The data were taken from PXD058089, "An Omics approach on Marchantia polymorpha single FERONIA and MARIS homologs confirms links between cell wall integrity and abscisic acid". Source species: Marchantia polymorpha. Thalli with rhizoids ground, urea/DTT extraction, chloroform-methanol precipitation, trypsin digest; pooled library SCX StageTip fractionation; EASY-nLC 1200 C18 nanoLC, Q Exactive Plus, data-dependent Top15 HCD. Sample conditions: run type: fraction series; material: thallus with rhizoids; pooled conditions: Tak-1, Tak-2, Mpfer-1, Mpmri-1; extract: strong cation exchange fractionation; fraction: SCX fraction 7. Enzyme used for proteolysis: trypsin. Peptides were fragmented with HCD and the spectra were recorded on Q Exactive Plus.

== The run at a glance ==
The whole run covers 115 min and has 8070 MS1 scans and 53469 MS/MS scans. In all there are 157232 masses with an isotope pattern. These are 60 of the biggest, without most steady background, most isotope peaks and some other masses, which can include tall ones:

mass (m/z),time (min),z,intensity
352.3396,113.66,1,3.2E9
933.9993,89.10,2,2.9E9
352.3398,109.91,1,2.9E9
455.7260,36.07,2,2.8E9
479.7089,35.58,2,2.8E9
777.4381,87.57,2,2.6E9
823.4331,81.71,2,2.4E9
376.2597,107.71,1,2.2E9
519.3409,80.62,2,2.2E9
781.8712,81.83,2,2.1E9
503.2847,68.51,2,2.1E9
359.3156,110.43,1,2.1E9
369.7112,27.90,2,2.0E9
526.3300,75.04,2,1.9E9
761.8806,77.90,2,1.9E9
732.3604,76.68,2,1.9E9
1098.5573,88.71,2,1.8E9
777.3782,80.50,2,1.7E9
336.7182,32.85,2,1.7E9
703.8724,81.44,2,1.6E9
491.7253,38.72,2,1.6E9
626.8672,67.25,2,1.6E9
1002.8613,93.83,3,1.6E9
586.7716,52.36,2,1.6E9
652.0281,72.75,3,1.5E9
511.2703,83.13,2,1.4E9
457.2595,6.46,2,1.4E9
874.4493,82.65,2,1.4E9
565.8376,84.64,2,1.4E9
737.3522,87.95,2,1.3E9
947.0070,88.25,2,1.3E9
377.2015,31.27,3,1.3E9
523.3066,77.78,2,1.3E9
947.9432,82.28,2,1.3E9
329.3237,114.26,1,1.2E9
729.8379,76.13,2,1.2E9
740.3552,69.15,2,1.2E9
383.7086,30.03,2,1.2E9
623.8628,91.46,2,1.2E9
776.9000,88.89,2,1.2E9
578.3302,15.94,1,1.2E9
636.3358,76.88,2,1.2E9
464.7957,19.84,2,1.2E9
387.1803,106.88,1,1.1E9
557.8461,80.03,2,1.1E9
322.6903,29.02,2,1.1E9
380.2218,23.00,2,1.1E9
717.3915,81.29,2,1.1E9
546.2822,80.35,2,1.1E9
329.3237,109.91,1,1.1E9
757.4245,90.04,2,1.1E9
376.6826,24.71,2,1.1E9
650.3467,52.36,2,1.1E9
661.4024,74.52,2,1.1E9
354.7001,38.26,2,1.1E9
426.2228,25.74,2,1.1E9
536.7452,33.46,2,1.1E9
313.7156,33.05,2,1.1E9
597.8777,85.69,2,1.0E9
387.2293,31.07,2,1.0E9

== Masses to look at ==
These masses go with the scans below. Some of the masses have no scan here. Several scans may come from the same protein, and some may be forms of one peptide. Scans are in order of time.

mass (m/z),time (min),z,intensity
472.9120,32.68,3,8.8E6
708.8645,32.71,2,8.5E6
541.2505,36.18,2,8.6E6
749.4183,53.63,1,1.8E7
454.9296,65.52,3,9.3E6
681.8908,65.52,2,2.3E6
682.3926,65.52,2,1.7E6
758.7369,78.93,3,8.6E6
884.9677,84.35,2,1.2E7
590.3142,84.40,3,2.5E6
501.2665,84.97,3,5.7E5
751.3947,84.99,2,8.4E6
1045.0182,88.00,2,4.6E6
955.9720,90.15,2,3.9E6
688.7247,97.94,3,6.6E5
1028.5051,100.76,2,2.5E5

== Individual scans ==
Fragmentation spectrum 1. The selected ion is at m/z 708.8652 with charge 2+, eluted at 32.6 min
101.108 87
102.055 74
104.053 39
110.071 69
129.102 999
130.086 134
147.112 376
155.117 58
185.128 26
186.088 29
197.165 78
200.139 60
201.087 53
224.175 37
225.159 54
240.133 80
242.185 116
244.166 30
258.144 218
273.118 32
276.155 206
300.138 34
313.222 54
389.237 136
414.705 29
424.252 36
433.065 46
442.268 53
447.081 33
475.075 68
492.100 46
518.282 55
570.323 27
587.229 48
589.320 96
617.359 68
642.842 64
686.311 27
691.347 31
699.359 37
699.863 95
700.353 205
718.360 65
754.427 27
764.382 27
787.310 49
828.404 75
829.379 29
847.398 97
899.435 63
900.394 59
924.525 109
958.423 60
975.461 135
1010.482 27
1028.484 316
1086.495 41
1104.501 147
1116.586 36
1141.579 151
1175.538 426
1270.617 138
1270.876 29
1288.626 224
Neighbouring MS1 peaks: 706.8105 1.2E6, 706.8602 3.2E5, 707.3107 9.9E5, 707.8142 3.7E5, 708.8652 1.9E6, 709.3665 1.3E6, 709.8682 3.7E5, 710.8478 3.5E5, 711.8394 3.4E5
Interpreted peaks:
147.11: y1
276.16: y2
389.24: y3
518.28: y4
589.32: y5
718.36: y6
847.40: y7
975.46: y8
1104.50: y9
1175.54: y10
1288.63: y11
242.19: b2
313.22: b3
442.27: b4
570.32: b5
699.36: b6
828.40: b7
414.71: b7++
899.44: b8
1028.48: b9
1141.58: b10
1270.62: b11
129.10: y1-H2O
130.09: y1-NH3
258.14: y2-H2O
829.38: y7-H2O
958.42: y8-NH3
1086.50: y9-H2O
224.18: b2-H2O
225.16: b2-NH3
424.25: b4-H2O
1010.48: b9-H2O
101.11: a1
699.86: precursor-H2O++
700.35: precursor-NH3++
185.13: int(LA)
201.09: int(AE)
102.06: imm E
Candidate: KLAEQEEAEIEK
Match probability: 0.99
Runners-up: nothing close
From: Thioredoxin domain-containing protein (AXG93_509s1450, A0A176WBD0)

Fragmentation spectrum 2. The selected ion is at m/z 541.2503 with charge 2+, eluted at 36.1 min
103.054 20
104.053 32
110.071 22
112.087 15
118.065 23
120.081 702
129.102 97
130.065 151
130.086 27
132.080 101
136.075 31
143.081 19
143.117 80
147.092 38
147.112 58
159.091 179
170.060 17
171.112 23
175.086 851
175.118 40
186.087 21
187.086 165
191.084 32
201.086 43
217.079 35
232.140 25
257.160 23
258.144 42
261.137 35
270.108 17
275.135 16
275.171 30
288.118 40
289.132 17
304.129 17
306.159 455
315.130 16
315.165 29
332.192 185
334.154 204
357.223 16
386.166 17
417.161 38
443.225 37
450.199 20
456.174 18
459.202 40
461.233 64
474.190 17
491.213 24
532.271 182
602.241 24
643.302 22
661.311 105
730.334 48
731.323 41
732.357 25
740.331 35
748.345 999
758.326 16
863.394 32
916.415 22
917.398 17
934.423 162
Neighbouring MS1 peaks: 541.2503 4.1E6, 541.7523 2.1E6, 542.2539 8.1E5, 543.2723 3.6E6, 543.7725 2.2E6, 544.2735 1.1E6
Interpreted peaks:
147.11: y1
275.17: y2
332.19: y3
461.23: y4
532.27: y5
661.31: y6
748.35: y7
934.42: y8
334.15: b2
129.10: y1-H2O
130.09: y1-NH3
257.16: y2-H2O
258.14: y2-NH3
315.17: y3-NH3
443.23: y4-H2O
643.30: y6-H2O
730.33: y7-H2O
731.32: y7-NH3
916.42: y8-H2O
917.40: y8-NH3
459.20: y8-NH3++
306.16: a2
186.09: int(GQ)
201.09: int(EA)
217.08: int(SE)
270.11: int(SEA-H2O)
288.12: int(SEA)
315.13: int(EGQ)
386.17: int(AEGQ)
417.16: int(SEAE)
120.08: imm F
159.09: imm W
Candidate: FWSEAEGQK
Match probability: 0.99
Runners-up: nothing close
From: Thioredoxin domain-containing protein (AXG93_509s1450, A0A176WBD0)

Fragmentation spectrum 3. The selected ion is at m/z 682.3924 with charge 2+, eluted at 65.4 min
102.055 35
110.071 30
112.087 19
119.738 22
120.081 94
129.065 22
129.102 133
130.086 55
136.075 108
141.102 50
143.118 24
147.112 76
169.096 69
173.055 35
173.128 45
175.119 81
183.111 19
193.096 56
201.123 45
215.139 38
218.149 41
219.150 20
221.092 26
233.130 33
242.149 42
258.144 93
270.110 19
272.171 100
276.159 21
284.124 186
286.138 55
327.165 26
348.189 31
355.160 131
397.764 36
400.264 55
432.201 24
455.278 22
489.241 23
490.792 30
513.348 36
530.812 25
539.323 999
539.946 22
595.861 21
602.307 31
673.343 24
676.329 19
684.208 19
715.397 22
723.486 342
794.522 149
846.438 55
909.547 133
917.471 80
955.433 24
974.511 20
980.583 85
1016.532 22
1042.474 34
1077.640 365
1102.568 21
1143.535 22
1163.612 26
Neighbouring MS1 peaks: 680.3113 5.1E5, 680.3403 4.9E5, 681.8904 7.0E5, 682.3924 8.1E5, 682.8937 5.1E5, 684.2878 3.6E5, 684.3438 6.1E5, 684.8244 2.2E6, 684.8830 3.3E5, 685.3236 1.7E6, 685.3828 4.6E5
Interpreted peaks:
175.12: y1
272.17: y2
400.26: y3
513.35: y4
723.49: y6
794.52: y7
397.76: y7++
909.55: y8
455.28: y8++
980.58: y9
490.79: y9++
1077.64: y10
539.32: y10++
595.86: y11++
173.06: b2
286.14: b3
530.81: y10-NH3++
258.14: a3
141.10: int(PA-CO)
169.10: int(PA)
284.12: int(PAD)
355.16: int(PADA)
112.09: imm R-NH3
Candidate: DGLPADAPILKPR with an M+1 precursor
Match probability: 0.99
Runners-up: nothing close
From: Insulin degrading enzyme (MARPO_0021s0007, A0A2R6XDF0)

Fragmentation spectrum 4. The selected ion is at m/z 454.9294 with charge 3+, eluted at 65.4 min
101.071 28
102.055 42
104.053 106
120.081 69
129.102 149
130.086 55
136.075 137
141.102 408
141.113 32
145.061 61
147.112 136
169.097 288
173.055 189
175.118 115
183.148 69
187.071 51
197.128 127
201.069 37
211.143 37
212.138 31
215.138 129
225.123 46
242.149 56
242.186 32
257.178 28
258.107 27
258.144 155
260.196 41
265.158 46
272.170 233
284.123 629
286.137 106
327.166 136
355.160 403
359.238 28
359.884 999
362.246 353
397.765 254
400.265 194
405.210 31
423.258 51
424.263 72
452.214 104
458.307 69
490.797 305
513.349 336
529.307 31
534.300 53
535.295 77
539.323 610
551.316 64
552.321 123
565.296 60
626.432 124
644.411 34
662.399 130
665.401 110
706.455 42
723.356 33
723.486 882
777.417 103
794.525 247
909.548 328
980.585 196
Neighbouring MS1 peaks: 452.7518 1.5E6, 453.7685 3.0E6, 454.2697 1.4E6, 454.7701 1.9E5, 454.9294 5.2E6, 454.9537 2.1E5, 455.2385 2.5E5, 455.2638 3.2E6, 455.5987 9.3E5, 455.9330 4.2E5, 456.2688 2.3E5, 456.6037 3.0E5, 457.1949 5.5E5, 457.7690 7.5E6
Interpreted peaks:
175.12: y1
272.17: y2
400.27: y3
513.35: y4
257.18: y4++
626.43: y5
723.49: y6
362.25: y6++
794.53: y7
397.77: y7++
909.55: y8
980.59: y9
490.80: y9++
539.32: y10++
359.88: y10+++
173.06: b2
286.14: b3
706.46: y6-NH3
145.06: a2
258.14: a3
141.10: int(PA-CO)
169.10: int(PA)
183.15: int(LP-CO)
187.07: int(AD)
211.14: int(LP)
242.19: int(LK)
258.11: int(ADA)
284.12: int(PAD)
355.16: int(PADA)
452.21: int(PADAP)
565.30: int(PADAPI)
Candidate: DGLPADAPILKPR
Match probability: 0.99
Runners-up: nothing close
From: Insulin degrading enzyme (MARPO_0021s0007, A0A2R6XDF0)

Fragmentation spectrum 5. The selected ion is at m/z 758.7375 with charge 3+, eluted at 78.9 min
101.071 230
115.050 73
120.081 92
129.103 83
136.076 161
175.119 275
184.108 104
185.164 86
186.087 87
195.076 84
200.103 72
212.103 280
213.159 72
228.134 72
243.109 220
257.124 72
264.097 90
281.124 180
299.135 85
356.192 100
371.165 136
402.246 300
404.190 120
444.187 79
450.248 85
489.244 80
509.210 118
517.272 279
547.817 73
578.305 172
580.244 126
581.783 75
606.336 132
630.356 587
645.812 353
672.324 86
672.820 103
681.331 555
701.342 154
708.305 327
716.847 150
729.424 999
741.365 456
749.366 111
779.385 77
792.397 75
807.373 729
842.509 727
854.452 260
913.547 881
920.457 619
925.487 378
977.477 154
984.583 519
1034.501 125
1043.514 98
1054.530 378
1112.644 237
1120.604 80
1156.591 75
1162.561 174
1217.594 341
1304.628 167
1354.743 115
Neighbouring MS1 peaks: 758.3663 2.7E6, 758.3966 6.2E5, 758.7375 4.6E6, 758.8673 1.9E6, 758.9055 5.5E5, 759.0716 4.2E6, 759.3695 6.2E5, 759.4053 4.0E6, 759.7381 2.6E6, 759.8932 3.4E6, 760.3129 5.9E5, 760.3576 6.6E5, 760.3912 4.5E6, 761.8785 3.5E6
Interpreted peaks:
175.12: y1
402.25: y3
517.27: y4
630.36: y5
729.42: y6
842.51: y7
913.55: y8
984.58: y9
1112.64: y10
1354.74: y13
509.21: b5
580.24: b6
708.31: b7
807.37: b8
404.19: b8++
920.46: b9
977.48: b10
489.24: b10++
1034.50: b11
1162.56: b12
581.78: b12++
645.81: b13++
681.33: b14++
716.85: b15++
547.82: y10-H2O++
672.32: b14-H2O++
672.82: b14-NH3++
115.05: int(GG)
185.16: int(VI-CO)
186.09: int(GQ)
200.10: int(QA)
213.16: int(VI)
228.13: int(QV)
243.11: int(GGQ)
257.12: int(QQ)
356.19: int(IGGQ)
371.17: int(GGQQ)
101.07: imm Q
Candidate: DGAHQAQVIGGQQAAIVIDQVR
Match probability: 0.99
Runners-up: nothing close
From: Thioredoxin domain-containing protein (AXG93_509s1450, A0A176WBD0)
Likely co-fragmented peptide: NPSYEALYQQFR, charge 2, m/z 758.37; its peaks: b2 212.10, b3 299.14, y3 450.25, y4 578.31, y5 741.37, y6 854.45, y7 925.49, y8 1054.53, y9 1217.59, y10 1304.63

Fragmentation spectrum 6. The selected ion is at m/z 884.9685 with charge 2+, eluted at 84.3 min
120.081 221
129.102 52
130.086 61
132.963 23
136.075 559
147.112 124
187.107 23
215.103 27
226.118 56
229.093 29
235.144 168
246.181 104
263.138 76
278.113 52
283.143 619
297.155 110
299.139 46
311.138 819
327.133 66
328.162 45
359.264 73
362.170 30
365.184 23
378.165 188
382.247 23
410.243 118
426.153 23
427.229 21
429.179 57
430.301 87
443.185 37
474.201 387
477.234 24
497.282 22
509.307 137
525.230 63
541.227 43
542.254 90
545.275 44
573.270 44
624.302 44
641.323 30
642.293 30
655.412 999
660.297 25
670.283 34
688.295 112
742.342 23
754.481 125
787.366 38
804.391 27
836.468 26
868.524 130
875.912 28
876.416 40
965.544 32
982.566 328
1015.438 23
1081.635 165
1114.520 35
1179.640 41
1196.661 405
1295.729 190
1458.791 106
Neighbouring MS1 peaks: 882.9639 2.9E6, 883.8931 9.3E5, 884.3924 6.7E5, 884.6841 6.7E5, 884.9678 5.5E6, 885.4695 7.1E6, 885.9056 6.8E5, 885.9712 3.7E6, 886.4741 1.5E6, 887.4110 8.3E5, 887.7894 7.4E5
Interpreted peaks:
147.11: y1
246.18: y2
359.26: y3
430.30: y4
655.41: y6
754.48: y7
868.52: y8
982.57: y9
1081.64: y10
1196.66: y11
1295.73: y12
1458.79: y13
311.14: b2
474.20: b3
573.27: b4
688.30: b5
787.37: b6
1114.52: b9
129.10: y1-H2O
130.09: y1-NH3
965.54: y9-NH3
1179.64: y11-NH3
670.28: b5-H2O
283.14: a2
545.28: a4
660.30: a5
187.11: int(VD-CO)
215.10: int(VD)
226.12: int(PQ)
229.09: int(NN)
235.14: int(YV-CO)
263.14: int(YV)
297.16: int(PQA)
299.14: int(YY-CO)
327.13: int(YY)
328.16: int(VNN)
378.17: int(YVD)
427.23: int(VNNV)
443.19: int(DVNN)
477.23: int(YVDV)
509.31: int(PQALV)
541.23: int(YYVD)
120.08: imm F
136.08: imm Y
Candidate: FYYVDVNNVPQALVK
Match probability: 0.99
Runners-up: nothing close
From: Thioredoxin domain-containing protein (AXG93_509s1450, A0A176WBD0)

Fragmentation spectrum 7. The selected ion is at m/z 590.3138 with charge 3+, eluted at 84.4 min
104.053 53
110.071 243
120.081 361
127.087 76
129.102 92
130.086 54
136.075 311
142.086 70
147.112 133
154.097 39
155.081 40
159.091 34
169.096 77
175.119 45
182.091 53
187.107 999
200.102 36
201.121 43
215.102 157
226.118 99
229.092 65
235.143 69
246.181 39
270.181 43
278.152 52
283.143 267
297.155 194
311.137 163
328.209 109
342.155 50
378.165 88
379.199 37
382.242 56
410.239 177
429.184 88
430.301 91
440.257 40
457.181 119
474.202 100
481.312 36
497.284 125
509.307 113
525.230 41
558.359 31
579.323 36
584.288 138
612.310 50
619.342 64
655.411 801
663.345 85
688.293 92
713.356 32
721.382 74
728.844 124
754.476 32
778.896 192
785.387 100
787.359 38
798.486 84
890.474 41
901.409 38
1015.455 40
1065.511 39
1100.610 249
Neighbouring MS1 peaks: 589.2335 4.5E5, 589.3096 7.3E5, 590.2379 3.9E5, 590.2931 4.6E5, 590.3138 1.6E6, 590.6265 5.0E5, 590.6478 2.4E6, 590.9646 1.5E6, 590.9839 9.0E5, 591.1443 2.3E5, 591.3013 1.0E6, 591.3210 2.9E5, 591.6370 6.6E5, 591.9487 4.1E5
The same neutral mass as scan 6, at another charge and at about the same time. The peaks in common include scan 6's b3, b5, b6, y1, y2, y4, y6 and y7.
Interpreted peaks:
147.11: y1
246.18: y2
430.30: y4
558.36: y5
655.41: y6
328.21: y6++
754.48: y7
311.14: b2
474.20: b3
688.29: b5
787.36: b6
901.41: b7
1015.46: b8
129.10: y1-H2O
130.09: y1-NH3
721.38: y13-NH3++
283.14: a2
297.16: int(PQA)
378.17: int(YVD)
410.24: int(PQAL)
509.31: int(PQALV)
120.08: imm F
136.08: imm Y
Candidate: FYYVDVNNVPQALVK
Match probability: 0.99
Runners-up: nothing close
From: Thioredoxin domain-containing protein (AXG93_509s1450, A0A176WBD0)
Likely co-fragmented peptide: DVDGFHPLNIGNLTMK, charge 3, m/z 590.97; its peaks: b2 215.10, y2 278.15, y3 379.20, y6 663.35, y8 890.47, y10 1100.61

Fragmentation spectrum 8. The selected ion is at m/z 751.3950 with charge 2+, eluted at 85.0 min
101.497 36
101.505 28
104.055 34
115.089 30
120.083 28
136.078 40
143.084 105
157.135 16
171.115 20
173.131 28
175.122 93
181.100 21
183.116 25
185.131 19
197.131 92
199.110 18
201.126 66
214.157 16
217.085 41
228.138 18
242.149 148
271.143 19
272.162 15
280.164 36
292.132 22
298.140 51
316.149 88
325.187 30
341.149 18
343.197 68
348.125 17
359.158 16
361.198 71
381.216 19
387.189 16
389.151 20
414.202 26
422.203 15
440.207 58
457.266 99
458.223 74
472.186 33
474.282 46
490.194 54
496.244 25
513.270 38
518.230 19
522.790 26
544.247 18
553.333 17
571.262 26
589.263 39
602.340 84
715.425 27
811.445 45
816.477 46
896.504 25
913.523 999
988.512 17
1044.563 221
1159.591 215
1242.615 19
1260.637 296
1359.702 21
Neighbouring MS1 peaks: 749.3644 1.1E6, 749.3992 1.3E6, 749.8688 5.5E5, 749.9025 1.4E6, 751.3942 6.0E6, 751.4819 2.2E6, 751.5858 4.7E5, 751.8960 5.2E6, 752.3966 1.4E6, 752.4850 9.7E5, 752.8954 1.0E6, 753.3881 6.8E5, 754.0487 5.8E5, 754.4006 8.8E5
Interpreted peaks:
361.20: y2
474.28: y3
602.34: y4
715.43: y5
816.48: y6
913.52: y7
457.27: y7++
1044.56: y8
522.79: y8++
1159.59: y9
1260.64: y10
1359.70: y11
143.08: b2
242.15: b3
343.20: b4
458.22: b5
589.26: b6
896.50: y7-NH3
325.19: b4-H2O
115.09: a2
214.16: a3
272.16: int(AVT)
298.14: int(VTD-H2O)
316.15: int(VTD)
348.13: int(TDM)
387.19: int(AVTD)
553.33: int(PTIQI)
104.06: imm M
Candidate: AAVTDMPTIQIWR
Match probability: 0.99
Runners-up: nothing close
From: Thioredoxin domain-containing protein (AXG93_509s1450, A0A176WBD0)

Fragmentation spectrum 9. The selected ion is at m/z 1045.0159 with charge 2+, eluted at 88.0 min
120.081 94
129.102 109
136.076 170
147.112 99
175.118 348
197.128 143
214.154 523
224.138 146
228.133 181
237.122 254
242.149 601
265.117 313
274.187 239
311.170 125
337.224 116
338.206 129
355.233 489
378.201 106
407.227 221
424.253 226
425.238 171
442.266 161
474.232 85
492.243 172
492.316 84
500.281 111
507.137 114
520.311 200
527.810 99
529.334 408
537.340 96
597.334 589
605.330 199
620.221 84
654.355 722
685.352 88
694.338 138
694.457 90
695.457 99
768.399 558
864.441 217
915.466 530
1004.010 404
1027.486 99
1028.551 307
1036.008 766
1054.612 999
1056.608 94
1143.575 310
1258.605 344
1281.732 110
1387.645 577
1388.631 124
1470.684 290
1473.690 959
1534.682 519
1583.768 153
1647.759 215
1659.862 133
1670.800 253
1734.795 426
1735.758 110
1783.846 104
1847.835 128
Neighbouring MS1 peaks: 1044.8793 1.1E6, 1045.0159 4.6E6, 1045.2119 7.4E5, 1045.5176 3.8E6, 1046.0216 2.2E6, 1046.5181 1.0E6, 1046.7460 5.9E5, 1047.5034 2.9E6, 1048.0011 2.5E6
Interpreted peaks:
175.12: y1
274.19: y2
500.28: y4
597.33: y5
654.36: y6
768.40: y7
915.47: y8
1028.55: y9
1143.58: y10
1258.61: y11
1387.65: y12
1534.68: y13
1647.76: y14
1734.80: y15
242.15: b2
355.23: b3
442.27: b4
1470.68: y13-CH4SO
1583.77: y14-CH4SO
1670.80: y15-CH4SO
224.14: b2-H2O
337.22: b3-H2O
338.21: b3-NH3
424.25: b4-H2O
425.24: b4-NH3
537.34: b5-H2O
685.35: b6-NH3
214.15: a2
1036.01: precursor-H2O++
507.14: int(M(ox)EDD)
120.08: imm F
Candidate: QLLSLM(ox)EDDLFNGPPEVR
Match probability: 0.99
Runners-up: nothing close
From: Uncharacterized protein (AXG93_3017s1400, A0A176WH10)

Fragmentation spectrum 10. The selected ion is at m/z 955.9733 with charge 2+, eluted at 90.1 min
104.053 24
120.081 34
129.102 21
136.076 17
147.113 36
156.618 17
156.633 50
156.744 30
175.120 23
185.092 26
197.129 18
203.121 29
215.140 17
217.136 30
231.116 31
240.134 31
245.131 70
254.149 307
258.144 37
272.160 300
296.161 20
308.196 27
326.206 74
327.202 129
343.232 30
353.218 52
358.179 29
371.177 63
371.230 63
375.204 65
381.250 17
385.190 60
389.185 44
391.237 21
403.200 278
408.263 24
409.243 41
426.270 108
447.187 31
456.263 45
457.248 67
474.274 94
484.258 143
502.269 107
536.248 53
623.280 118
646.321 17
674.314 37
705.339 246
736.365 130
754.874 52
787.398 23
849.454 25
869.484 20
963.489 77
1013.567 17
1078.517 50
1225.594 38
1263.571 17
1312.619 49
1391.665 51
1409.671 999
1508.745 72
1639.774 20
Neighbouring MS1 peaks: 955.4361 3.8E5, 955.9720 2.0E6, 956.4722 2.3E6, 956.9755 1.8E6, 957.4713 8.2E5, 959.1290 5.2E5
Interpreted peaks:
147.11: y1
536.25: y5
623.28: y6
736.37: y7
849.45: y8
963.49: y9
1078.52: y10
1225.59: y11
1312.62: y12
1409.67: y13
705.34: y13++
1508.75: y14
754.87: y14++
1639.77: y15
272.16: b3
403.20: b4
502.27: b5
129.10: y1-H2O
1391.67: y13-H2O
254.15: b3-H2O
385.19: b4-H2O
484.26: b5-H2O
375.20: a4
474.27: a5
185.09: int(PS)
197.13: int(VP)
203.12: int(MV-CO)
215.14: int(TL)
217.14: int(LM-CO)
231.12: int(MV)
240.13: int(LSG-H2O)
245.13: int(LM)
258.14: int(LSG)
371.23: int(ILSG)
447.19: int(PSFD)
674.31: int(PSFDNI)
104.05: imm M
120.08: imm F
Candidate: GTLMVPSFDNILSGC(cam)TAK
Match probability: 0.99
Runners-up: nothing close
From: Uncharacterized protein (AXG93_3017s1400, A0A176WH10)

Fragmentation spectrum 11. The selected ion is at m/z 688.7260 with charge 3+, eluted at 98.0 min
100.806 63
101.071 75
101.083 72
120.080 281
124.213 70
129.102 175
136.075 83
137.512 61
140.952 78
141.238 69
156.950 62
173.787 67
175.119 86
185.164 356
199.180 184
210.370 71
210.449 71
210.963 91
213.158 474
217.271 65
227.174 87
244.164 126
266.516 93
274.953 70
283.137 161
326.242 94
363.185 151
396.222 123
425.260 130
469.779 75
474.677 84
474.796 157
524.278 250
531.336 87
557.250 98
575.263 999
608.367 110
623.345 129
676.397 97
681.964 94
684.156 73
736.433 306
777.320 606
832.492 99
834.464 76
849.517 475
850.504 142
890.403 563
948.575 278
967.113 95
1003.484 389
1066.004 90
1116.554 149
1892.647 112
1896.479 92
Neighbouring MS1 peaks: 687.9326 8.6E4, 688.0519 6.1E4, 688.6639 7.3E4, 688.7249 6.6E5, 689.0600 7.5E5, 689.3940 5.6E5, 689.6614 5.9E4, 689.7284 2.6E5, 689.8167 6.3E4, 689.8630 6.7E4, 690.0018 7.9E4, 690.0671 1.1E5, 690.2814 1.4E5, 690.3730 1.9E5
Interpreted peaks:
363.19: y3
575.26: y5
777.32: y7
890.40: y8
1003.48: y9
213.16: b2
326.24: b3
608.37: b6
849.52: b8
948.58: b9
129.10: y1-H2O
557.25: y5-H2O
832.49: b8-NH3
185.16: a2
199.18: int(LL-CO)
227.17: int(LL)
283.14: int(PNA)
396.22: int(LPNA)
524.28: int(PNALQ)
623.35: int(PNALQV)
101.07: imm Q
Candidate: IVLPNALQVLLISDPDTDK
Match probability: 0.98
Runners-up: nothing close
From: Insulin degrading enzyme (MARPO_0021s0007, A0A2R6XDF0)

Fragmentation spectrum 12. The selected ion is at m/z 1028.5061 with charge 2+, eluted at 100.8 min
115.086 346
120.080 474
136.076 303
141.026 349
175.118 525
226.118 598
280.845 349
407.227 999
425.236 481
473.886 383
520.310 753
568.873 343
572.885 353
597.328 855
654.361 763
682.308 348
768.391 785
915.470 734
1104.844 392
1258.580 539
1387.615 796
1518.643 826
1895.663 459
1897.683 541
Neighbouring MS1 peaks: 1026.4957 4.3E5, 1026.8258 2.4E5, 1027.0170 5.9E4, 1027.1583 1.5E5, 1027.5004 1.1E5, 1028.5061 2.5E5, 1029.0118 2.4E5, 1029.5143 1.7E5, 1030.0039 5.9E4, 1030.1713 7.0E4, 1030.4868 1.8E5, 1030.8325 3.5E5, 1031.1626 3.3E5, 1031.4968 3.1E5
Compared with scan 9, the neutral mass is about 33.02 Da lighter. Recurring here: scan 9's y1, y5, y6, y7, y8, y11 and y12.
Interpreted peaks:
175.12: y1
597.33: y5
654.36: y6
768.39: y7
915.47: y8
1258.58: y11
1387.62: y12
425.24: b4
407.23: b4-H2O
520.31: b5-H2O
120.08: imm F
Candidate: (pyro)-QLLSLMEDDLFNGPPEVR
Match probability: 0.90
Runners-up: nothing close
From: Uncharacterized protein (AXG93_3017s1400, A0A176WH10)

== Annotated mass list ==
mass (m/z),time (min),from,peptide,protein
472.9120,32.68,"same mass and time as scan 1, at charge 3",KLAEQEEAEIEK,Thioredoxin domain-containing protein (A0A176WBD0)
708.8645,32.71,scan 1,KLAEQEEAEIEK,Thioredoxin domain-containing protein (A0A176WBD0)
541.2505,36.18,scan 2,FWSEAEGQK,Thioredoxin domain-containing protein (A0A176WBD0)
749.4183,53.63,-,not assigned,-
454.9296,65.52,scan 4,DGLPADAPILKPR,Insulin degrading enzyme (A0A2R6XDF0)
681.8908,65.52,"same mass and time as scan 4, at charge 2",DGLPADAPILKPR,Insulin degrading enzyme (A0A2R6XDF0)
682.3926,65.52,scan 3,DGLPADAPILKPR with an M+1 precursor,Insulin degrading enzyme (A0A2R6XDF0)
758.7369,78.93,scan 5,DGAHQAQVIGGQQAAIVIDQVR,Thioredoxin domain-containing protein (A0A176WBD0)
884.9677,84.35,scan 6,FYYVDVNNVPQALVK,Thioredoxin domain-containing protein (A0A176WBD0)
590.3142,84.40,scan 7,FYYVDVNNVPQALVK,Thioredoxin domain-containing protein (A0A176WBD0)
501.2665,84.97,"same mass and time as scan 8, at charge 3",AAVTDMPTIQIWR,Thioredoxin domain-containing protein (A0A176WBD0)
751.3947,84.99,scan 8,AAVTDMPTIQIWR,Thioredoxin domain-containing protein (A0A176WBD0)
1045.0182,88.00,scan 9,QLLSLM(ox)EDDLFNGPPEVR,Uncharacterized protein (A0A176WH10)
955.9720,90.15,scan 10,GTLMVPSFDNILSGC(cam)TAK,Uncharacterized protein (A0A176WH10)
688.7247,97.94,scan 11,IVLPNALQVLLISDPDTDK,Insulin degrading enzyme (A0A2R6XDF0)
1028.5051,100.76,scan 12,(pyro)-QLLSLMEDDLFNGPPEVR,Uncharacterized protein (A0A176WH10)

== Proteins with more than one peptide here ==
- Scans 1, 2, 5, 6, 7 and 8: 5 peptides of Thioredoxin domain-containing protein (AXG93_509s1450, A0A176WBD0). These scans cover residues 37-45, 71-82, 525-539 and 541-575 of its 585 residues.
- Scans 3, 4 and 11: 2 peptides of Insulin degrading enzyme (MARPO_0021s0007, A0A2R6XDF0). These scans cover residues 19-31 and 40-58 of its 1013 residues.
- Scans 9, 10 and 12: 2 peptides of Uncharacterized protein (AXG93_3017s1400, A0A176WH10). These scans cover residues 316-333 and 403-420 of its 427 residues.